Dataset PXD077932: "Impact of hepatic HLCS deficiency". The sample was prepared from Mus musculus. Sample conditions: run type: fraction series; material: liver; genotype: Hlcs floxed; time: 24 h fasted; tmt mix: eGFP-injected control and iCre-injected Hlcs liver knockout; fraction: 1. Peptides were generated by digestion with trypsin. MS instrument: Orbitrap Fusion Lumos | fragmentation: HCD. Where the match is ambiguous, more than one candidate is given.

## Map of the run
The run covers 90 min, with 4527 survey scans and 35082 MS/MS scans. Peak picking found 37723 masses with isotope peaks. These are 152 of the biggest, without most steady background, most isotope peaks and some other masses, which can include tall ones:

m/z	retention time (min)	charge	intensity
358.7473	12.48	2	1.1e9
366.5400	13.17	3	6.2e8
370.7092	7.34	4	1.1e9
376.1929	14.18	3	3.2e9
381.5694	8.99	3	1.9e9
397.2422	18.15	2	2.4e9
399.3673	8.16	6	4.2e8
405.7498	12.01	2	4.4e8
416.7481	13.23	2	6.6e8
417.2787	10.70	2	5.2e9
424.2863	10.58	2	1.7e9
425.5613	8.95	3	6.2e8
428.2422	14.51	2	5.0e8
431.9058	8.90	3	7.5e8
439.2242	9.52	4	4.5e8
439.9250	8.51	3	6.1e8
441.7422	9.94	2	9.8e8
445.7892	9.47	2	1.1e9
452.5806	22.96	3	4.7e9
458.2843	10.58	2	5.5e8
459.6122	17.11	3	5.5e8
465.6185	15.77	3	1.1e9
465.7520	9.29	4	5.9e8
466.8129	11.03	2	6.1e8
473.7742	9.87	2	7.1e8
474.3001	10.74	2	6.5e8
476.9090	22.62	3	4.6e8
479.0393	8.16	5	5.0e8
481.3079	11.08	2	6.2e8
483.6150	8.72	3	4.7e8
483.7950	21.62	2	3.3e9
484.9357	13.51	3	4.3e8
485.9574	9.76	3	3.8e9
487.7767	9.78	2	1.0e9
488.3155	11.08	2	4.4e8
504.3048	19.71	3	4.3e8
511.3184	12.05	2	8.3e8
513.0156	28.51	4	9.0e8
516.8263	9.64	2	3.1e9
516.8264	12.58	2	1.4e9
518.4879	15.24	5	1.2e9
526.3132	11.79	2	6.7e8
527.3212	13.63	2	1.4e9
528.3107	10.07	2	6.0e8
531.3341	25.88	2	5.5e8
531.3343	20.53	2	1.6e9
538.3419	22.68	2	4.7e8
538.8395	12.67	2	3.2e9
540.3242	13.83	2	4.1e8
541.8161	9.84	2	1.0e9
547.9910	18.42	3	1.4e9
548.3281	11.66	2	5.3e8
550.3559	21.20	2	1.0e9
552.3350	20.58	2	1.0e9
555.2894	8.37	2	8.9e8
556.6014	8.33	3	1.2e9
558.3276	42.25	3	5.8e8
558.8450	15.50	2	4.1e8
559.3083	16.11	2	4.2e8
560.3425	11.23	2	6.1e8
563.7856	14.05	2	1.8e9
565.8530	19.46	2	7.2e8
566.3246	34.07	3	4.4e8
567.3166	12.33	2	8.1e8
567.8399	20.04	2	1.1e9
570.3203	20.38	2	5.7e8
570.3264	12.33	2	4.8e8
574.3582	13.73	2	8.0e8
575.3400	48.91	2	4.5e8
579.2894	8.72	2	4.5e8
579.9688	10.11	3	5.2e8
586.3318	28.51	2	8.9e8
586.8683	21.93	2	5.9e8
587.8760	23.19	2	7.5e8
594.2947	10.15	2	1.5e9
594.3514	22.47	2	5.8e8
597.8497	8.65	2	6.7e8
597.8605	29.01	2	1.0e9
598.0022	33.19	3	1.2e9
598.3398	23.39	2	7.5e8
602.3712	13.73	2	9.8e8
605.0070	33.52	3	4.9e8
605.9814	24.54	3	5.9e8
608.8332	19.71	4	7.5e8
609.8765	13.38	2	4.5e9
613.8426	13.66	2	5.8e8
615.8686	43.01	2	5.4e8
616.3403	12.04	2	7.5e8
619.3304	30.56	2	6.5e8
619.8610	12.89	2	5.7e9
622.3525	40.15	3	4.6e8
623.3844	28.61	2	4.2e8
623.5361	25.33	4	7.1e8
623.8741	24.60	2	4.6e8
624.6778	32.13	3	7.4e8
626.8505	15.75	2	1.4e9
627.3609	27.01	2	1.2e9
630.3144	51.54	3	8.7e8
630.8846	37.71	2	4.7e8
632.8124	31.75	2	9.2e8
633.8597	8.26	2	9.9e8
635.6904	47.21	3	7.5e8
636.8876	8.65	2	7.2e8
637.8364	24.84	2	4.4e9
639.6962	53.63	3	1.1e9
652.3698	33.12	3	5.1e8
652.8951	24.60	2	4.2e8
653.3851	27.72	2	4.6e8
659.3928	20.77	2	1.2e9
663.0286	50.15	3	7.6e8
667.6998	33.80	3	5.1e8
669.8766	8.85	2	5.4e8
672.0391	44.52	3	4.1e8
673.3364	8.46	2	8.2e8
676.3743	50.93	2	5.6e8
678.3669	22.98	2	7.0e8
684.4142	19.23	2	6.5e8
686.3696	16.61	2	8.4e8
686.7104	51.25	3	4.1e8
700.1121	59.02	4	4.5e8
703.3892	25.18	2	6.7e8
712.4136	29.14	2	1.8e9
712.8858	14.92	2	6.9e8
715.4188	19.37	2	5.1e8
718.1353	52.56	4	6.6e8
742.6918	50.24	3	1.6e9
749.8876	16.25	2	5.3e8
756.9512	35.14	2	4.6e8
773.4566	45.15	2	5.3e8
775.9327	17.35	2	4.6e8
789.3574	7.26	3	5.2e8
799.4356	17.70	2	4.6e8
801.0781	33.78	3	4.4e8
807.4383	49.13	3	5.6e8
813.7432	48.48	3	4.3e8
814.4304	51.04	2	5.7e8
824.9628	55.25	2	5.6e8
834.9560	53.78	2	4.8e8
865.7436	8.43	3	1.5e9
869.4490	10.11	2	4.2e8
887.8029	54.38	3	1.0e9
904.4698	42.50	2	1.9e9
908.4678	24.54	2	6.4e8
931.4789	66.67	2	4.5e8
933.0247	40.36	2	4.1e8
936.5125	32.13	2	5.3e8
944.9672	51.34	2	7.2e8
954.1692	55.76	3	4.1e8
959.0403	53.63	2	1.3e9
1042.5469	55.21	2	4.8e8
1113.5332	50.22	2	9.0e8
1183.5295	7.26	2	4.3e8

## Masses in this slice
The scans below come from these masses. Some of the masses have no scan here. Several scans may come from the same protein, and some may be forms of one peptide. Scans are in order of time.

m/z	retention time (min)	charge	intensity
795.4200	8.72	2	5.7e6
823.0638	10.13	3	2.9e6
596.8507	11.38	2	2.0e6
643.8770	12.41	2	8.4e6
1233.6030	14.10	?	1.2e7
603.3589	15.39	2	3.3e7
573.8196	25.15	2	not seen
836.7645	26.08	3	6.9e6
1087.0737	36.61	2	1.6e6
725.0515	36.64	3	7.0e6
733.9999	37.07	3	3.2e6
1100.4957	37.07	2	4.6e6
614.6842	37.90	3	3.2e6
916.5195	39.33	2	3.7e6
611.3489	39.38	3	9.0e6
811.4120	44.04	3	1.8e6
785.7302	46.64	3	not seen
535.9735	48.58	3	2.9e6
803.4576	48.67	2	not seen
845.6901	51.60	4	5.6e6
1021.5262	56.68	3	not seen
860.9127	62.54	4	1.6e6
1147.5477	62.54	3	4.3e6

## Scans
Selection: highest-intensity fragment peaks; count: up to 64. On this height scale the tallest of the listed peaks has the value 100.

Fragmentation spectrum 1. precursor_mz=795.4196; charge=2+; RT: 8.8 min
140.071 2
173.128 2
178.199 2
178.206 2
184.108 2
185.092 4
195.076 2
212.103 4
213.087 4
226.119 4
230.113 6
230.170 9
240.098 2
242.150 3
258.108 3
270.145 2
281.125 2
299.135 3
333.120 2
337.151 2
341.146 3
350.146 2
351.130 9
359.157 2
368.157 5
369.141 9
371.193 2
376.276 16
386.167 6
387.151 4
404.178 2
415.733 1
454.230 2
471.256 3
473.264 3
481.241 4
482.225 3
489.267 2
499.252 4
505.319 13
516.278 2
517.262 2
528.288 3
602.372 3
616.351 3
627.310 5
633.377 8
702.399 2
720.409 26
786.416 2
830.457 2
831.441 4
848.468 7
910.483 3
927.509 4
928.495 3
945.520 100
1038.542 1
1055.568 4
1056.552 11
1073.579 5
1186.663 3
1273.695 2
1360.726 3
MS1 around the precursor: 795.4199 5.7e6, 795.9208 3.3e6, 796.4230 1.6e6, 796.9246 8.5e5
Match: QTSSLQPQSQEK[+229.1629]
Confidence: confident
Could also be: none
From: WASH complex subunit 2 (Washc2, Q6PGL7)
Interpreted peaks:
140.071 2 ?
173.128 2 ?
178.199 2 ?
178.206 2 ?
184.108 2 ?
185.092 4 ?
195.076 2 ?
212.103 4 b2-H2O
213.087 4 b2-NH3
226.119 4 internal QP
230.113 6 b2
230.170 9 intact tag
240.098 2 internal QE-H2O
242.150 3 internal LQ
258.108 3 internal QE
270.145 2 ?
281.125 2 ?
299.135 3 b3-H2O
333.120 2 ?
337.151 2 ?
341.146 3 ?
350.146 2 ?
351.130 9 ?
359.157 2 ?
368.157 5 ?
369.141 9 ?
371.193 2 ?
376.276 16 y1
386.167 6 b4-H2O
387.151 4 b4-NH3
404.178 2 b4
415.733 1 ?
454.230 2 ?
471.256 3 ?
473.264 3 y6++
481.241 4 ?
482.225 3 ?
489.267 2 a5
499.252 4 b5-H2O
505.319 13 y2
516.278 2 ?
517.262 2 b5
528.288 3 y7-H2O++
602.372 3 ?
616.351 3 y3-NH3
627.310 5 b6-H2O
633.377 8 y3
702.399 2 y4-H2O
720.409 26 y4
786.416 2 p-H2O++
830.457 2 y5-H2O
831.441 4 y5-NH3
848.468 7 y5
910.483 3 ?
927.509 4 y6-H2O
928.495 3 y6-NH3
945.520 100 y6
1038.542 1 ?
1055.568 4 y7-H2O
1056.552 11 y7-NH3
1073.579 5 y7
1186.663 3 y8
1273.695 2 y9
1360.726 3 y10

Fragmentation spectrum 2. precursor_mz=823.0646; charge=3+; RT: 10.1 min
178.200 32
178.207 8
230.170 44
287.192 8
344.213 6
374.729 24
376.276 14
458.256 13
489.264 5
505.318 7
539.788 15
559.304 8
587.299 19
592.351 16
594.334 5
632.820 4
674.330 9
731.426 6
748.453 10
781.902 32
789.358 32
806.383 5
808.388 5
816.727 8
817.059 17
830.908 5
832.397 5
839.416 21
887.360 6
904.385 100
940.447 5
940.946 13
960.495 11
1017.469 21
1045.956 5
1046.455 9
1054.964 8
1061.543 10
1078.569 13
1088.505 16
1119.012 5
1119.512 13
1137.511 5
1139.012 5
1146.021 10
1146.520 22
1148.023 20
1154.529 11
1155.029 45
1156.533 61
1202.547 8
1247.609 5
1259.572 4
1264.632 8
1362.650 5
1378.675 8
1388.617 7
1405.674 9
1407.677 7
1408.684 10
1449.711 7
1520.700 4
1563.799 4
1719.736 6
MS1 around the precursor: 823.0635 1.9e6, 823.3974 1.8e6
Match: [+229.1629]-GGNESDDLANGETGGDRSEK[+229.1629] isolated at M+1
Confidence: confident
Could also be: none
From: Transport and Golgi organization protein 1 homolog (Mia3, Q8BI84)
Interpreted peaks:
178.200 32 ?
178.207 8 ?
230.170 44 intact tag
287.192 8 b1
344.213 6 b2
374.729 24 y4++
376.276 14 y1
458.256 13 b3
489.264 5 y7++
505.318 7 y2
539.788 15 y8++
559.304 8 a4
587.299 19 b4
592.351 16 y3
594.334 5 ?
632.820 4 y10++
674.330 9 b5
731.426 6 y4-NH3
748.453 10 y4
781.902 32 y13++
789.358 32 b6
806.383 5 ?
808.388 5 ?
816.727 8 p-H2O+++
817.059 17 p-NH3+++
830.908 5 y14-NH3++
832.397 5 ?
839.416 21 y14++
887.360 6 b7-NH3
904.385 100 b7
940.447 5 y16++
940.946 13 y16++ iso1
960.495 11 y7-NH3
1017.469 21 b8
1045.956 5 b19++
1046.455 9 b19++ iso1
1054.964 8 ?
1061.543 10 y8-NH3
1078.569 13 y8
1088.505 16 b9
1119.012 5 ?
1119.512 13 ?
1137.511 5 ?
1139.012 5 ?
1146.021 10 ?
1146.520 22 ?
1148.023 20 ?
1154.529 11 ?
1155.029 45 ?
1156.533 61 ?
1202.547 8 b10
1247.609 5 y10-NH3
1259.572 4 b11
1264.632 8 y10
1362.650 5 ?
1378.675 8 y11
1388.617 7 b12
1405.674 9 ?
1407.677 7 ?
1408.684 10 ?
1449.711 7 y12
1520.700 4 ?
1563.799 4 ?
1719.736 6 ?

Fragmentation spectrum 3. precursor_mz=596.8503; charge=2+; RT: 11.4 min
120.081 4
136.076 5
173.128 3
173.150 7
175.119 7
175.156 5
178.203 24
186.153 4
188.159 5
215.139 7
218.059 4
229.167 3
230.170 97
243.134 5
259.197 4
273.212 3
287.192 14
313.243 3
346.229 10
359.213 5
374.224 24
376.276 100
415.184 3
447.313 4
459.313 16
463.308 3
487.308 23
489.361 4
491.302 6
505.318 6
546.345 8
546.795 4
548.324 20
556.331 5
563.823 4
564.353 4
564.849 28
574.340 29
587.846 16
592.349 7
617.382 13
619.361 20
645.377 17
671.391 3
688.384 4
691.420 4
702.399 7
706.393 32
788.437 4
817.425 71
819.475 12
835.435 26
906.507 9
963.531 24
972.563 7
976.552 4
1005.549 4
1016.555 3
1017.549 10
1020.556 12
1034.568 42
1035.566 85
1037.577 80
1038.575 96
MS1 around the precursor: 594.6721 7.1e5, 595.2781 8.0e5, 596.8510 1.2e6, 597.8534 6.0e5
Match: [+229.1629]-GSLSAGDK[+229.1629]
Confidence: confident
Could also be: none
From: Prostacyclin synthase (Ptgis, O35074)
Interpreted peaks:
120.081 4 ?
136.076 5 ?
173.128 3 ?
173.150 7 ?
175.119 7 ?
175.156 5 ?
178.203 24 ?
186.153 4 ?
188.159 5 ?
215.139 7 ?
218.059 4 ?
229.167 3 ?
230.170 97 intact tag
243.134 5 ?
259.197 4 a1
273.212 3 ?
287.192 14 b1
313.243 3 ?
346.229 10 a2
359.213 5 ?
374.224 24 b2
376.276 100 y1
415.184 3 ?
447.313 4 ?
459.313 16 a3
463.308 3 ?
487.308 23 b3
489.361 4 ?
491.302 6 y2
505.318 6 ?
546.345 8 a4
546.795 4 ?
548.324 20 y3
556.331 5 b4-H2O
563.823 4 ?
564.353 4 ?
564.849 28 ?
574.340 29 b4
587.846 16 p-H2O++
592.349 7 ?
617.382 13 a5
619.361 20 y4
645.377 17 b5
671.391 3 ?
688.384 4 y5-H2O
691.420 4 ?
702.399 7 b6
706.393 32 y5
788.437 4 ?
817.425 71 b7
819.475 12 y6
835.435 26 ?
906.507 9 y7
963.531 24 ?
972.563 7 ?
976.552 4 ?
1005.549 4 ?
1016.555 3 ?
1017.549 10 ?
1020.556 12 ?
1034.568 42 ?
1035.566 85 ?
1037.577 80 ?
1038.575 96 ?

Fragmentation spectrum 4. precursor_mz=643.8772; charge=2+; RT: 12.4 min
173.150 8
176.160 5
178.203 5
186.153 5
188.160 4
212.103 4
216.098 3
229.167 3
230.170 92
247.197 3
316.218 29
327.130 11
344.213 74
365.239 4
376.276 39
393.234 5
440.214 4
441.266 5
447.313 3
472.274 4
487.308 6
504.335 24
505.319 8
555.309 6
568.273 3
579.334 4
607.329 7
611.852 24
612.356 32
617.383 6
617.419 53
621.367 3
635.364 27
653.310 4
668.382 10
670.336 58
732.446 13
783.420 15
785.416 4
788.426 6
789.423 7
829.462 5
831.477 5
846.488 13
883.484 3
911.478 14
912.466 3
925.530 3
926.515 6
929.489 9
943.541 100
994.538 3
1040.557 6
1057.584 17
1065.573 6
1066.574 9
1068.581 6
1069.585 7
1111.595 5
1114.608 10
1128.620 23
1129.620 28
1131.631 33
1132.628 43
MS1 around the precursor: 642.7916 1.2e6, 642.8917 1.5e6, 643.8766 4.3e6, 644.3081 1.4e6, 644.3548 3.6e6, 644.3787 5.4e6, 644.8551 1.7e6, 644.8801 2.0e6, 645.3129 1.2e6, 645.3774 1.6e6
Match: [+229.1629]-NPNDLQK[+229.1629]
Confidence: confident
Could also be: none
From: Transport and Golgi organization protein 1 homolog (Mia3, Q8BI84)
Interpreted peaks:
173.150 8 ?
176.160 5 ?
178.203 5 ?
186.153 5 ?
188.160 4 ?
212.103 4 internal PN
216.098 3 ?
229.167 3 ?
230.170 92 intact tag
247.197 3 ?
316.218 29 a1
327.130 11 internal PND
344.213 74 b1
365.239 4 ?
376.276 39 y1
393.234 5 ?
440.214 4 internal PNDL
441.266 5 b2
447.313 3 ?
472.274 4 y6++
487.308 6 y2-NH3
504.335 24 y2
505.319 8 ?
555.309 6 b3
568.273 3 internal PNDLQ
579.334 4 ?
607.329 7 ?
611.852 24 ?
612.356 32 ?
617.383 6 ?
617.419 53 y3
621.367 3 ?
635.364 27 p-NH3++
653.310 4 b4-NH3
668.382 10 ?
670.336 58 b4
732.446 13 y4
783.420 15 b5
785.416 4 ?
788.426 6 ?
789.423 7 ?
829.462 5 y5-NH3
831.477 5 ?
846.488 13 y5
883.484 3 a6
911.478 14 b6
912.466 3 ?
925.530 3 y6-H2O
926.515 6 y6-NH3
929.489 9 ?
943.541 100 y6
994.538 3 ?
1040.557 6 ?
1057.584 17 ?
1065.573 6 ?
1066.574 9 ?
1068.581 6 ?
1069.585 7 ?
1111.595 5 ?
1114.608 10 ?
1128.620 23 ?
1129.620 28 ?
1131.631 33 ?
1132.628 43 ?

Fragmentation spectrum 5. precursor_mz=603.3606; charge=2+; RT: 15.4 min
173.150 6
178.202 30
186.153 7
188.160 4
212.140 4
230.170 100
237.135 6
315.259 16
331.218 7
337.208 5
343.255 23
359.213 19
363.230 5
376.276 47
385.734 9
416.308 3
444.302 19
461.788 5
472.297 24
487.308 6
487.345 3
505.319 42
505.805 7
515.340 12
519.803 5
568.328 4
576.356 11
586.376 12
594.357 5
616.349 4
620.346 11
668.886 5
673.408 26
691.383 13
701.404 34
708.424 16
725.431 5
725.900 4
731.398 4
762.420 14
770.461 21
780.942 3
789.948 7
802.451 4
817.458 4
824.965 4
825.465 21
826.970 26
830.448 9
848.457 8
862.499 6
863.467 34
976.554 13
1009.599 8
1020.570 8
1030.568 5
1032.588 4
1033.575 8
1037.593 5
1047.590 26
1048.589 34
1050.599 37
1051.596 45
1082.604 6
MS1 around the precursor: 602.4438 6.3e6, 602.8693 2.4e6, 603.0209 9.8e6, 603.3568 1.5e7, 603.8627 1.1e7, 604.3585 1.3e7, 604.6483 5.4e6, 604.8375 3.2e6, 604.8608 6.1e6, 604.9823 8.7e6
Match: [+229.1629]-LTAADEK[+229.1629]
Confidence: confident
Could also be: none
From: Transport and Golgi organization protein 1 homolog (Mia3, Q8BI84) (or a close relative)
Interpreted peaks:
173.150 6 ?
178.202 30 ?
186.153 7 ?
188.160 4 ?
212.140 4 ?
230.170 100 intact tag
237.135 6 ?
315.259 16 a1
331.218 7 ?
337.208 5 ?
343.255 23 b1
359.213 19 ?
363.230 5 ?
376.276 47 y1
385.734 9 ?
416.308 3 a2
444.302 19 b2
461.788 5 ?
472.297 24 ?
487.308 6 y2-H2O
487.345 3 a3
505.319 42 y2
505.805 7 ?
515.340 12 b3
519.803 5 ?
568.328 4 ?
576.356 11 ?
586.376 12 b4
594.357 5 p-H2O++
616.349 4 ?
620.346 11 y3
668.886 5 ?
673.408 26 ?
691.383 13 y4
701.404 34 b5
708.424 16 ?
725.431 5 ?
725.900 4 ?
731.398 4 ?
762.420 14 y5
770.461 21 ?
780.942 3 ?
789.948 7 ?
802.451 4 a6
817.458 4 ?
824.965 4 ?
825.465 21 ?
826.970 26 ?
830.448 9 b6
848.457 8 ?
862.499 6 ?
863.467 34 y6
976.554 13 ?
1009.599 8 ?
1020.570 8 ?
1030.568 5 ?
1032.588 4 ?
1033.575 8 ?
1037.593 5 ?
1047.590 26 ?
1048.589 34 ?
1050.599 37 ?
1051.596 45 ?
1082.604 6 ?
Likely also present: [+229.1629]-ELPRPGASPPAEK[+229.1629], charge 3, m/z 603.02; its peaks: b2 472.297, y3 576.356, y4 673.408, y5 770.461, b8 1037.593, y9 1082.604

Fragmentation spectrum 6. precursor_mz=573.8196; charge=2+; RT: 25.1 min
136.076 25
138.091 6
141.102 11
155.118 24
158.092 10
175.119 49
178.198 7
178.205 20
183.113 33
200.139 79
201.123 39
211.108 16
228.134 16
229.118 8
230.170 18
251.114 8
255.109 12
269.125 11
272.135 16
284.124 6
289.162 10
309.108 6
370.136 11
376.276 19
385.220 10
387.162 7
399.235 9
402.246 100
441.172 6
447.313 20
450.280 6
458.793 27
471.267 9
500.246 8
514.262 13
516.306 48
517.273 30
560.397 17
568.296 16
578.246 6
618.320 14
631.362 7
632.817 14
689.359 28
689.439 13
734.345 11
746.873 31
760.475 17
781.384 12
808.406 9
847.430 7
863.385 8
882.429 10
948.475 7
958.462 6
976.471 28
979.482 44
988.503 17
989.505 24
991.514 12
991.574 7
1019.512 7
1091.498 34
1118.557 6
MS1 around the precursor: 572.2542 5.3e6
Match: RELDQEK[+229.1629]
Confidence: doubtful
Could also be: [+229.1629]-DLAESVQR, doubtful
More than one peptide fits the precursor and some of the fragments.
From: Envoplakin (Evpl, Q9D952), if the peptide is right
Interpreted peaks under the best match:
136.076 25 ?
138.091 6 ?
141.102 11 ?
155.118 24 ?
158.092 10 ?
175.119 49 ?
178.198 7 ?
178.205 20 ?
183.113 33 ?
200.139 79 ?
201.123 39 ?
211.108 16 ?
228.134 16 ?
229.118 8 ?
230.170 18 intact tag
251.114 8 ?
255.109 12 ?
269.125 11 b2-NH3
272.135 16 ?
284.124 6 ?
289.162 10 ?
309.108 6 ?
370.136 11 ?
376.276 19 y1
385.220 10 ?
387.162 7 ?
399.235 9 b3
402.246 100 ?
441.172 6 ?
447.313 20 ?
450.280 6 ?
458.793 27 ?
471.267 9 ?
500.246 8 ?
514.262 13 b4
516.306 48 ?
517.273 30 ?
560.397 17 ?
568.296 16 ?
578.246 6 ?
618.320 14 ?
631.362 7 ?
632.817 14 ?
689.359 28 ?
689.439 13 ?
734.345 11 ?
746.873 31 ?
760.475 17 ?
781.384 12 ?
808.406 9 ?
847.430 7 ?
863.385 8 ?
882.429 10 ?
948.475 7 ?
958.462 6 ?
976.471 28 ?
979.482 44 ?
988.503 17 ?
989.505 24 ?
991.514 12 ?
991.574 7 ?
1019.512 7 ?
1091.498 34 ?
1118.557 6 ?

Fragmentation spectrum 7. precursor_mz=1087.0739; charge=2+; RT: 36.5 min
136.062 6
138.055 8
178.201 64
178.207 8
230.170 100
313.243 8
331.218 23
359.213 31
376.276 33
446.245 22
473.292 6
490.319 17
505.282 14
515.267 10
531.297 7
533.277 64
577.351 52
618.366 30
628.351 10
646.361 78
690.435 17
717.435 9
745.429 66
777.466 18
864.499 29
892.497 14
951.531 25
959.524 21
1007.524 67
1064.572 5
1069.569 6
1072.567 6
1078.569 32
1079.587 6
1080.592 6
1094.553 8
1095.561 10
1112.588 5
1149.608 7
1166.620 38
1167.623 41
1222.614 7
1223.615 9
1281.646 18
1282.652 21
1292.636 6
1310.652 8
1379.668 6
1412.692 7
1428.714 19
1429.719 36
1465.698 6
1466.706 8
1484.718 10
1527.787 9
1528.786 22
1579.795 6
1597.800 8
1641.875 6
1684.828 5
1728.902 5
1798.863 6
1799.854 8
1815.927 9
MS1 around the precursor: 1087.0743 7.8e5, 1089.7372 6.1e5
Match: [+229.1629]-ESSLVFDSQSSSISNK[+229.1629]
Confidence: confident
Could also be: none
From: Aminopeptidase N (Anpep, P97449)
Interpreted peaks:
136.062 6 ?
138.055 8 ?
178.201 64 ?
178.207 8 ?
230.170 100 intact tag
313.243 8 ?
331.218 23 a1
359.213 31 b1
376.276 33 y1
446.245 22 b2
473.292 6 y2-NH3
490.319 17 y2
505.282 14 a3
515.267 10 b3-H2O
531.297 7 y8-H2O++
533.277 64 b3
577.351 52 y3
618.366 30 a4
628.351 10 b4-H2O
646.361 78 b4
690.435 17 y4
717.435 9 a5
745.429 66 b5
777.466 18 y5
864.499 29 y6
892.497 14 b6
951.531 25 y7
959.524 21 ?
1007.524 67 b7
1064.572 5 ?
1069.569 6 ?
1072.567 6 ?
1078.569 32 p-NH3++
1079.587 6 y8
1080.592 6 y8 iso1
1094.553 8 b8
1095.561 10 b8 iso1
1112.588 5 ?
1149.608 7 ?
1166.620 38 y9
1167.623 41 y9 iso1
1222.614 7 b9
1223.615 9 b9 iso1
1281.646 18 y10
1282.652 21 y10 iso1
1292.636 6 ?
1310.652 8 ?
1379.668 6 ?
1412.692 7 ?
1428.714 19 y11
1429.719 36 ?
1465.698 6 b12-H2O
1466.706 8 b12-H2O iso1
1484.718 10 ?
1527.787 9 y12
1528.786 22 ?
1579.795 6 ?
1597.800 8 ?
1641.875 6 ?
1684.828 5 ?
1728.902 5 ?
1798.863 6 ?
1799.854 8 ?
1815.927 9 ?

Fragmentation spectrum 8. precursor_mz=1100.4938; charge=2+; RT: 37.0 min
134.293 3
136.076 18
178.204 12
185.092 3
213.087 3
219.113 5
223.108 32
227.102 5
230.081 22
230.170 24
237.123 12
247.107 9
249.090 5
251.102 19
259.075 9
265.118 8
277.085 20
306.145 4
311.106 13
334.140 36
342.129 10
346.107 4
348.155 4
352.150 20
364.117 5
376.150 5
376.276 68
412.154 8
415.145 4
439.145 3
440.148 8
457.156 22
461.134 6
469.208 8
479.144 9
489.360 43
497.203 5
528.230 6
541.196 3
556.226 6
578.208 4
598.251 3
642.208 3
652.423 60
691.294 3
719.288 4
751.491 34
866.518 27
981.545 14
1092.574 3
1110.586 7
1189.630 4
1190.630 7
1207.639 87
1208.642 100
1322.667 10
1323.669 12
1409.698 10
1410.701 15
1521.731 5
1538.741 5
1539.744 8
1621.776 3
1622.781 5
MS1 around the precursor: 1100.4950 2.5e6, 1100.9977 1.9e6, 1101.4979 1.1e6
Match: SYTYM[+15.9949]ESDPEDDVYLK[+229.1629]
Confidence: confident
Could also be: none
From: Large ribosomal subunit protein uL1m (Mrpl1, Q99N96)
Interpreted peaks:
134.293 3 ?
136.076 18 Imm-Y
178.204 12 ?
185.092 3 internal DP-CO
213.087 3 internal DP
219.113 5 ?
223.108 32 a2
227.102 5 internal PE
230.081 22 ?
230.170 24 intact tag
237.123 12 internal YT-CO
247.107 9 internal YT-H2O
249.090 5 internal M[+15.9949]E-CO
251.102 19 b2
259.075 9 internal M[+15.9949]E-H2O
265.118 8 internal YT
277.085 20 internal M[+15.9949]E
306.145 4 ?
311.106 13 internal YM[+15.9949]
334.140 36 b3-H2O
342.129 10 internal DPE
346.107 4 internal M[+15.9949]ES-H2O
348.155 4 ?
352.150 20 b3
364.117 5 internal M[+15.9949]ES
376.150 5 ?
376.276 68 y1
412.154 8 internal TYM[+15.9949]
415.145 4 ?
439.145 3 ?
440.148 8 internal YM[+15.9949]E
457.156 22 internal DPED
461.134 6 ?
469.208 8 ?
479.144 9 internal M[+15.9949]ESD
489.360 43 y2
497.203 5 b4-H2O
528.230 6 ?
541.196 3 internal TYM[+15.9949]E
556.226 6 internal PEDDV
578.208 4 ?
598.251 3 b5-CH4SO
642.208 3 ?
652.423 60 y3
691.294 3 ?
719.288 4 internal PEDDVY
751.491 34 y4
866.518 27 y5
981.545 14 y6
1092.574 3 y7-H2O
1110.586 7 y7
1189.630 4 y8-H2O
1190.630 7 ?
1207.639 87 y8
1208.642 100 y8 iso1
1322.667 10 y9
1323.669 12 y9 iso1
1409.698 10 y10
1410.701 15 y10 iso1
1521.731 5 ?
1538.741 5 y11
1539.744 8 y11 iso1
1621.776 3 y12-CH4SO
1622.781 5 y12-CH4SO iso1

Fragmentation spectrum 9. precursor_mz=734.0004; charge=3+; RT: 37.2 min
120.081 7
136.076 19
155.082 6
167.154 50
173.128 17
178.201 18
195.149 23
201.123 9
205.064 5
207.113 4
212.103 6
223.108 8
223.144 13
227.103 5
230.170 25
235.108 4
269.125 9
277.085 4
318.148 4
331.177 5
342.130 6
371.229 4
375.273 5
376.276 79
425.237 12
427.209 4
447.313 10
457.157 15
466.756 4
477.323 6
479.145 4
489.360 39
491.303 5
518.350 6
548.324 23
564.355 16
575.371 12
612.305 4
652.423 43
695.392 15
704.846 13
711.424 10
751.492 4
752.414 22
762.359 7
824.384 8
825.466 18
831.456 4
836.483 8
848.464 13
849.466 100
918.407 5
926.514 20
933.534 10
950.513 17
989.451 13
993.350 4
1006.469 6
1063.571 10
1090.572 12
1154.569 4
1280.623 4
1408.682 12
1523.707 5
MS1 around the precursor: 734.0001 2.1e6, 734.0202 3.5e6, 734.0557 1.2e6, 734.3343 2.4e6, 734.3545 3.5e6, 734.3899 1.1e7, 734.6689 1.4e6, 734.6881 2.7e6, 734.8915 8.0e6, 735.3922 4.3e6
Same neutral mass as scan 8, at another charge and at about the same time. Shared peaks include scan 8's y1, y2, y3 and y4.
Match: SYTYM[+15.9949]ESDPEDDVYLK[+229.1629]
Confidence: fairly confident
Could also be: none
From: Large ribosomal subunit protein uL1m (Mrpl1, Q99N96)
Interpreted peaks:
120.081 7 ?
136.076 19 Imm-Y
155.082 6 ?
167.154 50 ?
173.128 17 ?
178.201 18 ?
195.149 23 ?
201.123 9 ?
205.064 5 ?
207.113 4 ?
212.103 6 ?
223.108 8 a2
223.144 13 ?
227.103 5 ?
230.170 25 intact tag
235.108 4 ?
269.125 9 ?
277.085 4 ?
318.148 4 ?
331.177 5 ?
342.130 6 internal DPE
371.229 4 ?
375.273 5 ?
376.276 79 y1
425.237 12 ?
427.209 4 ?
447.313 10 ?
457.157 15 internal DPED
466.756 4 ?
477.323 6 ?
479.145 4 internal M[+15.9949]ESD
489.360 39 y2
491.303 5 ?
518.350 6 ?
548.324 23 ?
564.355 16 ?
575.371 12 ?
612.305 4 ?
652.423 43 y3
695.392 15 ?
704.846 13 ?
711.424 10 ?
751.492 4 y4
752.414 22 ?
762.359 7 ?
824.384 8 ?
825.466 18 ?
831.456 4 ?
836.483 8 ?
848.464 13 ?
849.466 100 ?
918.407 5 ?
926.514 20 ?
933.534 10 ?
950.513 17 ?
989.451 13 ?
993.350 4 b8
1006.469 6 ?
1063.571 10 ?
1090.572 12 ?
1154.569 4 ?
1280.623 4 ?
1408.682 12 ?
1523.707 5 ?

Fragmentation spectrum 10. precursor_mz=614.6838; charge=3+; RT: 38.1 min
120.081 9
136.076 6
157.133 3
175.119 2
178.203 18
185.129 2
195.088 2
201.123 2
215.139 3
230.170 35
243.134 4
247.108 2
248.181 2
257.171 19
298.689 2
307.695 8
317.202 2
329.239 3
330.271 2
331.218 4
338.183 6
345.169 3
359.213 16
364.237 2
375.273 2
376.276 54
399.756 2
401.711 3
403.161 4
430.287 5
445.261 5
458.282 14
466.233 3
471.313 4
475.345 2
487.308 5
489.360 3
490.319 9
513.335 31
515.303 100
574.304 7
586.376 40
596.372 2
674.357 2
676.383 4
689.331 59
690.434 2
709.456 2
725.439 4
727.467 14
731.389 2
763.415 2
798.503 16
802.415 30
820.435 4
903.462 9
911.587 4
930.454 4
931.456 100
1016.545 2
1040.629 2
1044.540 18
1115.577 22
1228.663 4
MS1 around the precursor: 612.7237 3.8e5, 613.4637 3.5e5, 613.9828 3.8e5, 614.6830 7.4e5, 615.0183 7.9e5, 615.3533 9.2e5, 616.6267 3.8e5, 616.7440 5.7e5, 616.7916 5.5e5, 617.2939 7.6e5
Match: [+229.1629]-SQEDLEIALTHK[+229.1629]
Confidence: confident
Could also be: none
From: Transport and Golgi organization protein 1 homolog (Mia3, Q8BI84)
Interpreted peaks:
120.081 9 ?
136.076 6 ?
157.133 3 internal IA-CO
175.119 2 ?
178.203 18 ?
185.129 2 internal IA
195.088 2 ?
201.123 2 ?
215.139 3 internal LT
230.170 35 intact tag
243.134 4 internal LE
247.108 2 ?
248.181 2 ?
257.171 19 y2++
298.689 2 y3-H2O++
307.695 8 y3++
317.202 2 b1
329.239 3 ?
330.271 2 ?
331.218 4 ?
338.183 6 ?
345.169 3 ?
359.213 16 ?
364.237 2 y4++
375.273 2 ?
376.276 54 y1
399.756 2 y5++
401.711 3 ?
403.161 4 ?
430.287 5 ?
445.261 5 b2
458.282 14 ?
466.233 3 ?
471.313 4 ?
475.345 2 ?
487.308 5 ?
489.360 3 ?
490.319 9 ?
513.335 31 y2
515.303 100 ?
574.304 7 b3
586.376 40 ?
596.372 2 y3-H2O
674.357 2 ?
676.383 4 ?
689.331 59 b4
690.434 2 ?
709.456 2 y4-H2O
725.439 4 ?
727.467 14 y4
731.389 2 ?
763.415 2 ?
798.503 16 y5
802.415 30 b5
820.435 4 ?
903.462 9 a6
911.587 4 y6
930.454 4 ?
931.456 100 b6
1016.545 2 a7
1040.629 2 y7
1044.540 18 b7
1115.577 22 b8
1228.663 4 b9

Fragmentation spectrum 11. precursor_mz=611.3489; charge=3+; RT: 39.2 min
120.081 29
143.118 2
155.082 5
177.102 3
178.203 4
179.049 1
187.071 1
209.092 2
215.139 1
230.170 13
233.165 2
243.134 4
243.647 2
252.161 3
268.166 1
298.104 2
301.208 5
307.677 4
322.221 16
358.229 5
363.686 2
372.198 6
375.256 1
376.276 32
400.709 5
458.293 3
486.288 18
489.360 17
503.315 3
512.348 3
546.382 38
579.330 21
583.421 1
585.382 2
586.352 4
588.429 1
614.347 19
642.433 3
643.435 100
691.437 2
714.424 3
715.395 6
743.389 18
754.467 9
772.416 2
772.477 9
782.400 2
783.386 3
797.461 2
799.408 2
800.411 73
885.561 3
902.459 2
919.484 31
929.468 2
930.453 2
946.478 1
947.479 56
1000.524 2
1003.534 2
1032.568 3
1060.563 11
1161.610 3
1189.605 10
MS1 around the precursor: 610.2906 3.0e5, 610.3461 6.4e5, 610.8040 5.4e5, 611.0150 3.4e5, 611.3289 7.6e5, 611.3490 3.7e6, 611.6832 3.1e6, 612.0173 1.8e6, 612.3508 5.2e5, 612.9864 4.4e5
Match: [+229.1629]-AGQQEGFLEPGLK[+229.1629]
Confidence: confident
Could also be: none
From: Transport and Golgi organization protein 1 homolog (Mia3, Q8BI84)
Interpreted peaks:
120.081 29 Imm-F
143.118 2 ?
155.082 5 internal PG
177.102 3 ?
178.203 4 ?
179.049 1 ?
187.071 1 internal EG
209.092 2 ?
215.139 1 internal LE-CO
230.170 13 intact tag
233.165 2 ?
243.134 4 internal LE
243.647 2 ?
252.161 3 ?
268.166 1 internal PGL
298.104 2 ?
301.208 5 b1
307.677 4 ?
322.221 16 y4++
358.229 5 b2
363.686 2 ?
372.198 6 ?
375.256 1 ?
376.276 32 y1
400.709 5 ?
458.293 3 a3
486.288 18 b3
489.360 17 y2
503.315 3 ?
512.348 3 ?
546.382 38 y3
579.330 21 ?
583.421 1 ?
585.382 2 ?
586.352 4 a4
588.429 1 ?
614.347 19 b4
642.433 3 ?
643.435 100 y4
691.437 2 ?
714.424 3 ?
715.395 6 a5
743.389 18 b5
754.467 9 y5-H2O
772.416 2 a6
772.477 9 y5
782.400 2 b6-H2O
783.386 3 b6-NH3
797.461 2 ?
799.408 2 ?
800.411 73 b6
885.561 3 y6
902.459 2 ?
919.484 31 a7
929.468 2 b7-H2O
930.453 2 b7-NH3
946.478 1 ?
947.479 56 b7
1000.524 2 ?
1003.534 2 ?
1032.568 3 a8
1060.563 11 b8
1161.610 3 a9
1189.605 10 b9

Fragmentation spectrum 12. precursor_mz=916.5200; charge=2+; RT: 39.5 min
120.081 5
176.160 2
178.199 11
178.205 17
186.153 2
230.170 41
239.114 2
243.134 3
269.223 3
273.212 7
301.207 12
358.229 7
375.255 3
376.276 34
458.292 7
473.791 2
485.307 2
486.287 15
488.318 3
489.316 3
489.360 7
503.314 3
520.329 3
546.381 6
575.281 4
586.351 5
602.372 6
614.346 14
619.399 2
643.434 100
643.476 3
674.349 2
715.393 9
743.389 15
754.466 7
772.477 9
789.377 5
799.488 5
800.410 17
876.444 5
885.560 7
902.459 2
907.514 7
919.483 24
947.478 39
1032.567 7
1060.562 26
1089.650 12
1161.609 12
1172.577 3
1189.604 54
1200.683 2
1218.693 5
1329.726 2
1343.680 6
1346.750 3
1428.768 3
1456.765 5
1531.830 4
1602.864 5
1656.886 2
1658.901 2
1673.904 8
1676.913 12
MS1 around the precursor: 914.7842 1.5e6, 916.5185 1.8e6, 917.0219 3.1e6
The same neutral mass as scan 11, in a different charge state and at about the same time. The peaks in common include that scan's b8, b9, y1, y2, y3, y4, y5 and y6.
Match: [+229.1629]-AGQQEGFLEPGLK[+229.1629]
Confidence: confident
Could also be: none
From: Transport and Golgi organization protein 1 homolog (Mia3, Q8BI84)
Interpreted peaks:
120.081 5 Imm-F
176.160 2 ?
178.199 11 ?
178.205 17 ?
186.153 2 ?
230.170 41 intact tag
239.114 2 ?
243.134 3 internal LE
269.223 3 ?
273.212 7 a1
301.207 12 b1
358.229 7 b2
375.255 3 ?
376.276 34 y1
458.292 7 a3
473.791 2 ?
485.307 2 ?
486.287 15 b3
488.318 3 ?
489.316 3 ?
489.360 7 y2
503.314 3 ?
520.329 3 ?
546.381 6 y3
575.281 4 ?
586.351 5 a4
602.372 6 ?
614.346 14 b4
619.399 2 ?
643.434 100 y4
643.476 3 ?
674.349 2 ?
715.393 9 a5
743.389 15 b5
754.466 7 y5-H2O
772.477 9 y5
789.377 5 ?
799.488 5 ?
800.410 17 b6
876.444 5 ?
885.560 7 y6
902.459 2 ?
907.514 7 p-H2O++
919.483 24 a7
947.478 39 b7
1032.567 7 a8
1060.562 26 b8
1089.650 12 y8
1161.609 12 a9
1172.577 3 b9-NH3
1189.604 54 b9
1200.683 2 y9-H2O
1218.693 5 y9
1329.726 2 y10-NH3
1343.680 6 b11
1346.750 3 y10
1428.768 3 a12
1456.765 5 b12
1531.830 4 y12
1602.864 5 ?
1656.886 2 ?
1658.901 2 ?
1673.904 8 ?
1676.913 12 ?

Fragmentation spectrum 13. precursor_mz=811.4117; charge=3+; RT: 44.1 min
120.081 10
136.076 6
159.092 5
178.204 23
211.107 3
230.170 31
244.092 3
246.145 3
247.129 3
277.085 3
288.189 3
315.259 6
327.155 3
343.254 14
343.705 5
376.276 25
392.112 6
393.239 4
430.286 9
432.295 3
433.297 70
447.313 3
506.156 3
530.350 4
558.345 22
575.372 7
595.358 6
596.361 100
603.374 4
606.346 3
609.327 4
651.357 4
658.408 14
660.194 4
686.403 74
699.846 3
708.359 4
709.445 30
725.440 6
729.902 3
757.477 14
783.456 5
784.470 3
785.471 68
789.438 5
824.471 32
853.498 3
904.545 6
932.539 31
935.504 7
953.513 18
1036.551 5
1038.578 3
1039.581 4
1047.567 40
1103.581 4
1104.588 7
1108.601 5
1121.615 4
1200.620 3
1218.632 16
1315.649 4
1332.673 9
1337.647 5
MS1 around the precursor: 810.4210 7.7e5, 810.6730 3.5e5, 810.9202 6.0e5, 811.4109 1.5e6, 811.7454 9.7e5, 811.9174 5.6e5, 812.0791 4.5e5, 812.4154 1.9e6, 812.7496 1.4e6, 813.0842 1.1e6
Match: [+229.1629]-ISQQVFDGNNM[+15.9949]EDIYGK[+229.1629]
Confidence: confident
Could also be: none
From: Mannose-6-phosphate isomerase (Mpi, Q924M7)
Interpreted peaks:
120.081 10 Imm-F
136.076 6 Imm-Y
159.092 5 ?
178.204 23 ?
211.107 3 ?
230.170 31 intact tag
244.092 3 ?
246.145 3 ?
247.129 3 ?
277.085 3 internal M[+15.9949]E
288.189 3 ?
315.259 6 a1
327.155 3 ?
343.254 14 b1
343.705 5 ?
376.276 25 y1
392.112 6 internal M[+15.9949]ED
393.239 4 ?
430.286 9 b2
432.295 3 ?
433.297 70 y2
447.313 3 ?
506.156 3 internal NM[+15.9949]ED
530.350 4 a3
558.345 22 b3
575.372 7 ?
595.358 6 ?
596.361 100 y3
603.374 4 ?
606.346 3 ?
609.327 4 ?
651.357 4 ?
658.408 14 a4
660.194 4 ?
686.403 74 b4
699.846 3 ?
708.359 4 ?
709.445 30 y4
725.440 6 ?
729.902 3 ?
757.477 14 a5
783.456 5 ?
784.470 3 ?
785.471 68 b5
789.438 5 ?
824.471 32 y5
853.498 3 ?
904.545 6 a6
932.539 31 b6
935.504 7 y6-H2O
953.513 18 y6
1036.551 5 y7-CH4SO
1038.578 3 ?
1039.581 4 ?
1047.567 40 b7
1103.581 4 ?
1104.588 7 b8
1108.601 5 ?
1121.615 4 ?
1200.620 3 b9-H2O
1218.632 16 b9
1315.649 4 b10-NH3
1332.673 9 b10
1337.647 5 ?

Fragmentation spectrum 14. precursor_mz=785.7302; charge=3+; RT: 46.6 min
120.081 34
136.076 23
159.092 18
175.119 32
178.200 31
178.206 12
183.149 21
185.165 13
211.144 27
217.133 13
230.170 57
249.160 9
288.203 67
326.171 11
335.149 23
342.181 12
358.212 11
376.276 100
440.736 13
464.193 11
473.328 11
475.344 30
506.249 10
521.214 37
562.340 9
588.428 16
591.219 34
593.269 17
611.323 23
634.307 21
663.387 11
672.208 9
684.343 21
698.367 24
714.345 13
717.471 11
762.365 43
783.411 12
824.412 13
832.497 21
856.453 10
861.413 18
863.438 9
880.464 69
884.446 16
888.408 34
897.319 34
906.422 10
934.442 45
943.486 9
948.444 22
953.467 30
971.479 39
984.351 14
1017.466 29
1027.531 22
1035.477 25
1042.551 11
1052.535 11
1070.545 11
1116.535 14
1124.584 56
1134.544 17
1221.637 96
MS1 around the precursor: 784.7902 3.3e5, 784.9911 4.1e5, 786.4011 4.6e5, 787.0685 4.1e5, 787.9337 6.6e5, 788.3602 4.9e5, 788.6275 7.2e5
Match: [+229.1629]-EM[+15.9949]QQWSVPPFPVSGHDIR
Confidence: confident
Could also be: none
From: CCA tRNA nucleotidyltransferase 1, mitochondrial (Trnt1, Q8K1J6)
Interpreted peaks:
120.081 34 Imm-F
136.076 23 ?
159.092 18 Imm-W
175.119 32 y1
178.200 31 ?
178.206 12 ?
183.149 21 ?
185.165 13 ?
211.144 27 ?
217.133 13 ?
230.170 57 intact tag
249.160 9 ?
288.203 67 y2
326.171 11 ?
335.149 23 ?
342.181 12 internal PPF
358.212 11 ?
376.276 100 ?
440.736 13 y8++
464.193 11 ?
473.328 11 ?
475.344 30 ?
506.249 10 b2
521.214 37 ?
562.340 9 ?
588.428 16 ?
591.219 34 ?
593.269 17 internal PVSGHD
611.323 23 y11++
634.307 21 b3
663.387 11 ?
672.208 9 ?
684.343 21 y6
698.367 24 b4-CH4SO
714.345 13 ?
717.471 11 ?
762.365 43 b4
783.411 12 y7
824.412 13 ?
832.497 21 ?
856.453 10 ?
861.413 18 ?
863.438 9 y8-NH3
880.464 69 y8
884.446 16 b5-CH4SO
888.408 34 ?
897.319 34 ?
906.422 10 ?
934.442 45 ?
943.486 9 ?
948.444 22 b5
953.467 30 ?
971.479 39 b6-CH4SO
984.351 14 ?
1017.466 29 b6-H2O
1027.531 22 y9
1035.477 25 b6
1042.551 11 ?
1052.535 11 ?
1070.545 11 b7-CH4SO
1116.535 14 b7-H2O
1124.584 56 y10
1134.544 17 b7
1221.637 96 y11

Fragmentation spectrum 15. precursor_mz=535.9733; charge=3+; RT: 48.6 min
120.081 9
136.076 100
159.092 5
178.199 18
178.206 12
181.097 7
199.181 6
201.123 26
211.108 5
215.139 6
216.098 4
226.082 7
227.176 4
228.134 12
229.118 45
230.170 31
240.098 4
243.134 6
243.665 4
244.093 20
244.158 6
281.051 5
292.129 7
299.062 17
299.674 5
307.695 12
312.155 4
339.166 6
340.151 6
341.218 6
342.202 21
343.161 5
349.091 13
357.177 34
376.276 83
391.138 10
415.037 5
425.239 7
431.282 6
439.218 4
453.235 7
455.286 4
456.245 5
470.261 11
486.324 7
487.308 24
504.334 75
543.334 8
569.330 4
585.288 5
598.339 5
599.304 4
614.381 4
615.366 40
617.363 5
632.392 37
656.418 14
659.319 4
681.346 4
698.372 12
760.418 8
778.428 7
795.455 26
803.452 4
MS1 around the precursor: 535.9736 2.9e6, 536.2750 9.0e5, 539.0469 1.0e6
Match: VEILNELYQQK[+229.1629]
Confidence: confident
Could also be: none
From: Transport and Golgi organization protein 1 homolog (Mia3, Q8BI84)
Interpreted peaks:
120.081 9 ?
136.076 100 Imm-Y
159.092 5 ?
178.199 18 ?
178.206 12 ?
181.097 7 ?
199.181 6 internal IL-CO
201.123 26 a2
211.108 5 b2-H2O
215.139 6 internal EI-CO
216.098 4 internal NE-CO
226.082 7 internal NE-H2O
227.176 4 internal IL
228.134 12 internal LN
229.118 45 b2
230.170 31 intact tag
240.098 4 ?
243.134 6 internal EI
243.665 4 ?
244.093 20 internal NE
244.158 6 y2-NH3++
281.051 5 ?
292.129 7 internal YQ
299.062 17 ?
299.674 5 ?
307.695 12 ?
312.155 4 ?
339.166 6 internal LNE-H2O
340.151 6 ?
341.218 6 internal ILN
342.202 21 b3
343.161 5 ?
349.091 13 ?
357.177 34 internal LNE
376.276 83 y1
391.138 10 ?
415.037 5 ?
425.239 7 ?
431.282 6 ?
439.218 4 ?
453.235 7 ?
455.286 4 b4
456.245 5 ?
470.261 11 internal EILN
486.324 7 y2-H2O
487.308 24 y2-NH3
504.334 75 y2
543.334 8 ?
569.330 4 b5
585.288 5 ?
598.339 5 ?
599.304 4 ?
614.381 4 y3-H2O
615.366 40 y3-NH3
617.363 5 ?
632.392 37 y3
656.418 14 ?
659.319 4 ?
681.346 4 b6-NH3
698.372 12 b6
760.418 8 ?
778.428 7 y4-NH3
795.455 26 y4
803.452 4 p++

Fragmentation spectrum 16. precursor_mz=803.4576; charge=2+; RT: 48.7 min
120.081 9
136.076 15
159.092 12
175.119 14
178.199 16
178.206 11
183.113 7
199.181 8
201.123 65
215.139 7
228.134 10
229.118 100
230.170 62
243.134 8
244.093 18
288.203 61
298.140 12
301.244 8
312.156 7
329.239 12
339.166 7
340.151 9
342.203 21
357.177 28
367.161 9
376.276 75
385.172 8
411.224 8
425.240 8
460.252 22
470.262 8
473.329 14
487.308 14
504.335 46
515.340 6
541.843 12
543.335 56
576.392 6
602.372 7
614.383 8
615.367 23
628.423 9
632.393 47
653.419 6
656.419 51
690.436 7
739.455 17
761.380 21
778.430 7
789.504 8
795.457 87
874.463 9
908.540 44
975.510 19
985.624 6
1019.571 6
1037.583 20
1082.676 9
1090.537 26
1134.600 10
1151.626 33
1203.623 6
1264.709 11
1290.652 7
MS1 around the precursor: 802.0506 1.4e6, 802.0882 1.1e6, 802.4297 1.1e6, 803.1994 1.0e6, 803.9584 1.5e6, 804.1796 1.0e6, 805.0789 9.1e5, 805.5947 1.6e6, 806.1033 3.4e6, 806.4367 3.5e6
The same neutral mass as scan 15, at another charge and at about the same time. The peaks in common include scan 15's b2, b3, y1, y2, y3 and y4.
Match: VEILNELYQQK[+229.1629]
Confidence: confident
Could also be: none
From: Transport and Golgi organization protein 1 homolog (Mia3, Q8BI84)
Interpreted peaks:
120.081 9 ?
136.076 15 Imm-Y
159.092 12 ?
175.119 14 ?
178.199 16 ?
178.206 11 ?
183.113 7 ?
199.181 8 ?
201.123 65 a2
215.139 7 internal EI-CO
228.134 10 internal LN
229.118 100 b2
230.170 62 intact tag
243.134 8 internal EI
244.093 18 internal NE
288.203 61 ?
298.140 12 ?
301.244 8 ?
312.156 7 ?
329.239 12 ?
339.166 7 internal LNE-H2O
340.151 9 ?
342.203 21 b3
357.177 28 internal LNE
367.161 9 ?
376.276 75 y1
385.172 8 ?
411.224 8 ?
425.240 8 ?
460.252 22 ?
470.262 8 internal EILN
473.329 14 ?
487.308 14 y2-NH3
504.335 46 y2
515.340 6 ?
541.843 12 ?
543.335 56 ?
576.392 6 ?
602.372 7 ?
614.383 8 y3-H2O
615.367 23 y3-NH3
628.423 9 ?
632.393 47 y3
653.419 6 ?
656.419 51 ?
690.436 7 ?
739.455 17 ?
761.380 21 ?
778.430 7 y4-NH3
789.504 8 ?
795.457 87 y4
874.463 9 ?
908.540 44 y5
975.510 19 ?
985.624 6 ?
1019.571 6 y6-H2O
1037.583 20 y6
1082.676 9 ?
1090.537 26 ?
1134.600 10 y7-NH3
1151.626 33 y7
1203.623 6 ?
1264.709 11 y8
1290.652 7 ?

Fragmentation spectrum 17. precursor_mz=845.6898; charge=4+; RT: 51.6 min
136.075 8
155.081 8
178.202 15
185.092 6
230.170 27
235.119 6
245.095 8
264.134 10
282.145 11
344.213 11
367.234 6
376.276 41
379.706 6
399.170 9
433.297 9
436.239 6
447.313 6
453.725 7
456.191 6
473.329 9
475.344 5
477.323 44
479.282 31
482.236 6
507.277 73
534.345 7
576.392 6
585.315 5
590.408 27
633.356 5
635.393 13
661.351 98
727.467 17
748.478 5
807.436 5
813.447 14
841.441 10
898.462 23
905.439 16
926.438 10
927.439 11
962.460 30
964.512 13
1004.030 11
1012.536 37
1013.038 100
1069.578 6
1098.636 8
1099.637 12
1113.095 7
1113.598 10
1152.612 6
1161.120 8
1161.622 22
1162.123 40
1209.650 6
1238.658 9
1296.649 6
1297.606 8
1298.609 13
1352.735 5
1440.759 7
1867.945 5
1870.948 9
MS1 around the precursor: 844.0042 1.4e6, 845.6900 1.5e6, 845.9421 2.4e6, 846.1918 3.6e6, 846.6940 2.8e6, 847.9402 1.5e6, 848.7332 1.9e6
Match: [+229.1629]-GGYPGPM[+15.9949]GPPSIPPSFRPEDELEHLTK[+229.1629]
Confidence: fairly confident
Could also be: none
From: Lipoma-preferred partner homolog (Lpp, Q8BFW7)
Interpreted peaks:
136.075 8 Imm-Y
155.081 8 internal PG
178.202 15 ?
185.092 6 internal PS
230.170 27 intact tag
235.119 6 ?
245.095 8 internal PM[+15.9949]
264.134 10 internal PPS-H2O
282.145 11 internal PPS
344.213 11 b2
367.234 6 ?
376.276 41 y1
379.706 6 ?
399.170 9 internal PGPM[+15.9949]
433.297 9 ?
436.239 6 ?
447.313 6 ?
453.725 7 ?
456.191 6 internal PGPM[+15.9949]G
473.329 9 ?
475.344 5 ?
477.323 44 y2
479.282 31 a3
482.236 6 ?
507.277 73 b3
534.345 7 ?
576.392 6 ?
585.315 5 internal PPSFR
590.408 27 y3
633.356 5 a5
635.393 13 ?
661.351 98 b5
727.467 17 y4
748.478 5 ?
807.436 5 ?
813.447 14 ?
841.441 10 p-NH3++++
898.462 23 b8-CH4SO
905.439 16 b7
926.438 10 ?
927.439 11 ?
962.460 30 b8
964.512 13 ?
1004.030 11 y15-NH3++
1012.536 37 y15++
1013.038 100 ?
1069.578 6 ?
1098.636 8 y7
1099.637 12 ?
1113.095 7 ?
1113.598 10 ?
1152.612 6 y18-NH3++
1161.120 8 y18++
1161.622 22 y18++ iso1
1162.123 40 y18++ iso2
1209.650 6 y19++
1238.658 9 ?
1296.649 6 ?
1297.606 8 ?
1298.609 13 ?
1352.735 5 ?
1440.759 7 ?
1867.945 5 ?
1870.948 9 ?

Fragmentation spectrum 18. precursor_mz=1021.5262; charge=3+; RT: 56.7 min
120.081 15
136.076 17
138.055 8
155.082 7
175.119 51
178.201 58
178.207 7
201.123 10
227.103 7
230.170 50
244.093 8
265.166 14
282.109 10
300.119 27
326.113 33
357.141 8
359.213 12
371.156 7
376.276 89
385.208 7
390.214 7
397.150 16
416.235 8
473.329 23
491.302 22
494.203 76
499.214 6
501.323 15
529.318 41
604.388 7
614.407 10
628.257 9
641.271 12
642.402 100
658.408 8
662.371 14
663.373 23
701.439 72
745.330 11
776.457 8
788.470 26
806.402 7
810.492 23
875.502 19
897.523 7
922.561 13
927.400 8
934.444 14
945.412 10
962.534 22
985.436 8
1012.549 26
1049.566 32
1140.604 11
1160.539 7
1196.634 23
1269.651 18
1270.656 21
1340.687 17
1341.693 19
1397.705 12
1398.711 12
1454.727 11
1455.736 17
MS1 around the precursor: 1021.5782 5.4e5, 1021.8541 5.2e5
Match: [+229.1629]-EGLLPASDQEAGGPSDIFSSSSPLDK[+229.1629]
Confidence: confident
Could also be: none
From: WASH complex subunit 2 (Washc2, Q6PGL7)
Interpreted peaks:
120.081 15 Imm-F
136.076 17 ?
138.055 8 ?
155.082 7 internal GP
175.119 51 ?
178.201 58 ?
178.207 7 ?
201.123 10 ?
227.103 7 ?
230.170 50 intact tag
244.093 8 internal DQ
265.166 14 ?
282.109 10 internal PSD-H2O
300.119 27 internal PSD
326.113 33 ?
357.141 8 internal GPSD
359.213 12 b1
371.156 7 internal PASD
376.276 89 y1
385.208 7 internal SSPL
390.214 7 ?
397.150 16 ?
416.235 8 b2
473.329 23 ?
491.302 22 y2
494.203 76 ?
499.214 6 internal PASDQ
501.323 15 a3
529.318 41 b3
604.388 7 y3
614.407 10 a4
628.257 9 internal PASDQE
641.271 12 ?
642.402 100 b4
658.408 8 ?
662.371 14 ?
663.373 23 ?
701.439 72 y4
745.330 11 ?
776.457 8 ?
788.470 26 y5
806.402 7 ?
810.492 23 b6
875.502 19 y6
897.523 7 b7
922.561 13 ?
927.400 8 ?
934.444 14 ?
945.412 10 ?
962.534 22 y7
985.436 8 ?
1012.549 26 b8
1049.566 32 y8
1140.604 11 b9
1160.539 7 ?
1196.634 23 y9
1269.651 18 b10
1270.656 21 b10 iso1
1340.687 17 b11
1341.693 19 b11 iso1
1397.705 12 b12
1398.711 12 b12 iso1
1454.727 11 b13
1455.736 17 b13 iso1

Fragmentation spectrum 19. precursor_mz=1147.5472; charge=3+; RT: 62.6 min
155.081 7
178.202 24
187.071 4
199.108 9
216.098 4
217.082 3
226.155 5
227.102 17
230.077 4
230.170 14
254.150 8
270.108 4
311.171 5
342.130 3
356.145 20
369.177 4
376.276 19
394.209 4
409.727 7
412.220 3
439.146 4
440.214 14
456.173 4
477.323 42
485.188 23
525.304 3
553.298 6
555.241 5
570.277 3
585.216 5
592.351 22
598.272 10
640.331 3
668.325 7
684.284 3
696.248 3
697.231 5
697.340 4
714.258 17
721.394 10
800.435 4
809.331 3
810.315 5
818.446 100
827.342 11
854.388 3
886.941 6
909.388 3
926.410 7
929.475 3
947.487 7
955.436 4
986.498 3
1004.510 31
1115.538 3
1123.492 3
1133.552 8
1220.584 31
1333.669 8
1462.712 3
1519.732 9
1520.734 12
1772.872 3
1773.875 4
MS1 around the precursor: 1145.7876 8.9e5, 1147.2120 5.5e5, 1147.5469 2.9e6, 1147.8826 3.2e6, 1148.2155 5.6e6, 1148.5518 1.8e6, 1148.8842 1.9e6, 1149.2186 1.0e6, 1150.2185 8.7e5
Match: DNPEEELVNTLGLEDPGVGEISEGEPEDTK[+229.1629]
Confidence: confident
Could also be: none
From: Transport and Golgi organization protein 1 homolog (Mia3, Q8BI84)
Interpreted peaks:
155.081 7 internal PG
178.202 24 ?
187.071 4 internal GE
199.108 9 internal PE-CO
216.098 4 internal NT
217.082 3 internal SE
226.155 5 ?
227.102 17 internal PE
230.077 4 b2
230.170 14 intact tag
254.150 8 internal PGV
270.108 4 internal DPG
311.171 5 internal PGVG
342.130 3 internal EDP
356.145 20 internal PEE
369.177 4 internal DPGV
376.276 19 y1
394.209 4 ?
409.727 7 y5++
412.220 3 ?
439.146 4 b4-NH3
440.214 14 internal PGVGE
456.173 4 b4
477.323 42 y2
485.188 23 internal PEEE
525.304 3 ?
553.298 6 internal PGVGEI
555.241 5 ?
570.277 3 ?
585.216 5 b5
592.351 22 y3
598.272 10 internal PEEEL
640.331 3 ?
668.325 7 ?
684.284 3 ?
696.248 3 b6-H2O
697.231 5 b6-NH3
697.340 4 internal PEEELV
714.258 17 b6
721.394 10 y4
800.435 4 y5-H2O
809.331 3 b7-H2O
810.315 5 b7-NH3
818.446 100 y5
827.342 11 b7
854.388 3 ?
886.941 6 y15++
909.388 3 b8-NH3
926.410 7 b8
929.475 3 y6-H2O
947.487 7 y6
955.436 4 ?
986.498 3 y7-H2O
1004.510 31 y7
1115.538 3 y8-H2O
1123.492 3 b10-H2O
1133.552 8 y8
1220.584 31 y9
1333.669 8 y10
1462.712 3 y11
1519.732 9 y12
1520.734 12 y12 iso1
1772.872 3 y15
1773.875 4 y15 iso1

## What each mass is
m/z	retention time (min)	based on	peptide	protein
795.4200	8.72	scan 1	QTSSLQPQSQEK[+229.1629]	Washc2
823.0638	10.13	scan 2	[+229.1629]-GGNESDDLANGETGGDRSEK[+229.1629] isolated at M+1	Mia3
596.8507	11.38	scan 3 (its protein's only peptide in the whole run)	[+229.1629]-GSLSAGDK[+229.1629]	Ptgis (rests on one peptide)
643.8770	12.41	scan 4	[+229.1629]-NPNDLQK[+229.1629]	Mia3
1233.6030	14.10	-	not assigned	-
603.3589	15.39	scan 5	[+229.1629]-LTAADEK[+229.1629]	Mia3 (or a close relative)
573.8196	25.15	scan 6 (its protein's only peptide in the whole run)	RELDQEK[+229.1629] (only a guess)	Evpl, if the peptide is right (rests on one peptide)
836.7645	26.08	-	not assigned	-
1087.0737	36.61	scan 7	[+229.1629]-ESSLVFDSQSSSISNK[+229.1629]	Anpep
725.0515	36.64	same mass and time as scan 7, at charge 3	[+229.1629]-ESSLVFDSQSSSISNK[+229.1629]	Anpep
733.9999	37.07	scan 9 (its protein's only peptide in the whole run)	SYTYM[+15.9949]ESDPEDDVYLK[+229.1629]	Mrpl1 (rests on one peptide)
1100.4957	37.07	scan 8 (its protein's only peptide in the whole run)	SYTYM[+15.9949]ESDPEDDVYLK[+229.1629]	Mrpl1 (rests on one peptide)
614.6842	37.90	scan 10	[+229.1629]-SQEDLEIALTHK[+229.1629]	Mia3
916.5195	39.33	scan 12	[+229.1629]-AGQQEGFLEPGLK[+229.1629]	Mia3
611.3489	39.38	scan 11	[+229.1629]-AGQQEGFLEPGLK[+229.1629]	Mia3
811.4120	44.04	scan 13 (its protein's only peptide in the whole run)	[+229.1629]-ISQQVFDGNNM[+15.9949]EDIYGK[+229.1629]	Mpi (rests on one peptide)
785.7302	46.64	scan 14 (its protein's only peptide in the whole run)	[+229.1629]-EM[+15.9949]QQWSVPPFPVSGHDIR	Trnt1 (rests on one peptide)
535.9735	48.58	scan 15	VEILNELYQQK[+229.1629]	Mia3
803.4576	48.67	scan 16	VEILNELYQQK[+229.1629]	Mia3
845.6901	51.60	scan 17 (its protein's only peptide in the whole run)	[+229.1629]-GGYPGPM[+15.9949]GPPSIPPSFRPEDELEHLTK[+229.1629]	Lpp (rests on one peptide)
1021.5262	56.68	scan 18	[+229.1629]-EGLLPASDQEAGGPSDIFSSSSPLDK[+229.1629]	Washc2
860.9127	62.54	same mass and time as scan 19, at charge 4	DNPEEELVNTLGLEDPGVGEISEGEPEDTK[+229.1629]	Mia3
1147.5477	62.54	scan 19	DNPEEELVNTLGLEDPGVGEISEGEPEDTK[+229.1629]	Mia3

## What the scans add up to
- Scans 1 and 18: 2 peptides of WASH complex subunit 2 (Washc2, Q6PGL7). These scans cover residues 585-596 and 762-787 of its 1334 residues.
- Scans 2, 4, 5, 10, 11, 12, 15, 16 and 19: 7 peptides of Transport and Golgi organization protein 1 homolog (Mia3, Q8BI84). These scans cover residues 590-602, 828-864, 1414-1425, 1454-1473, 1547-1557 and 1579-1585 of its 1930 residues. 1 of the peptides could also come from a close relative.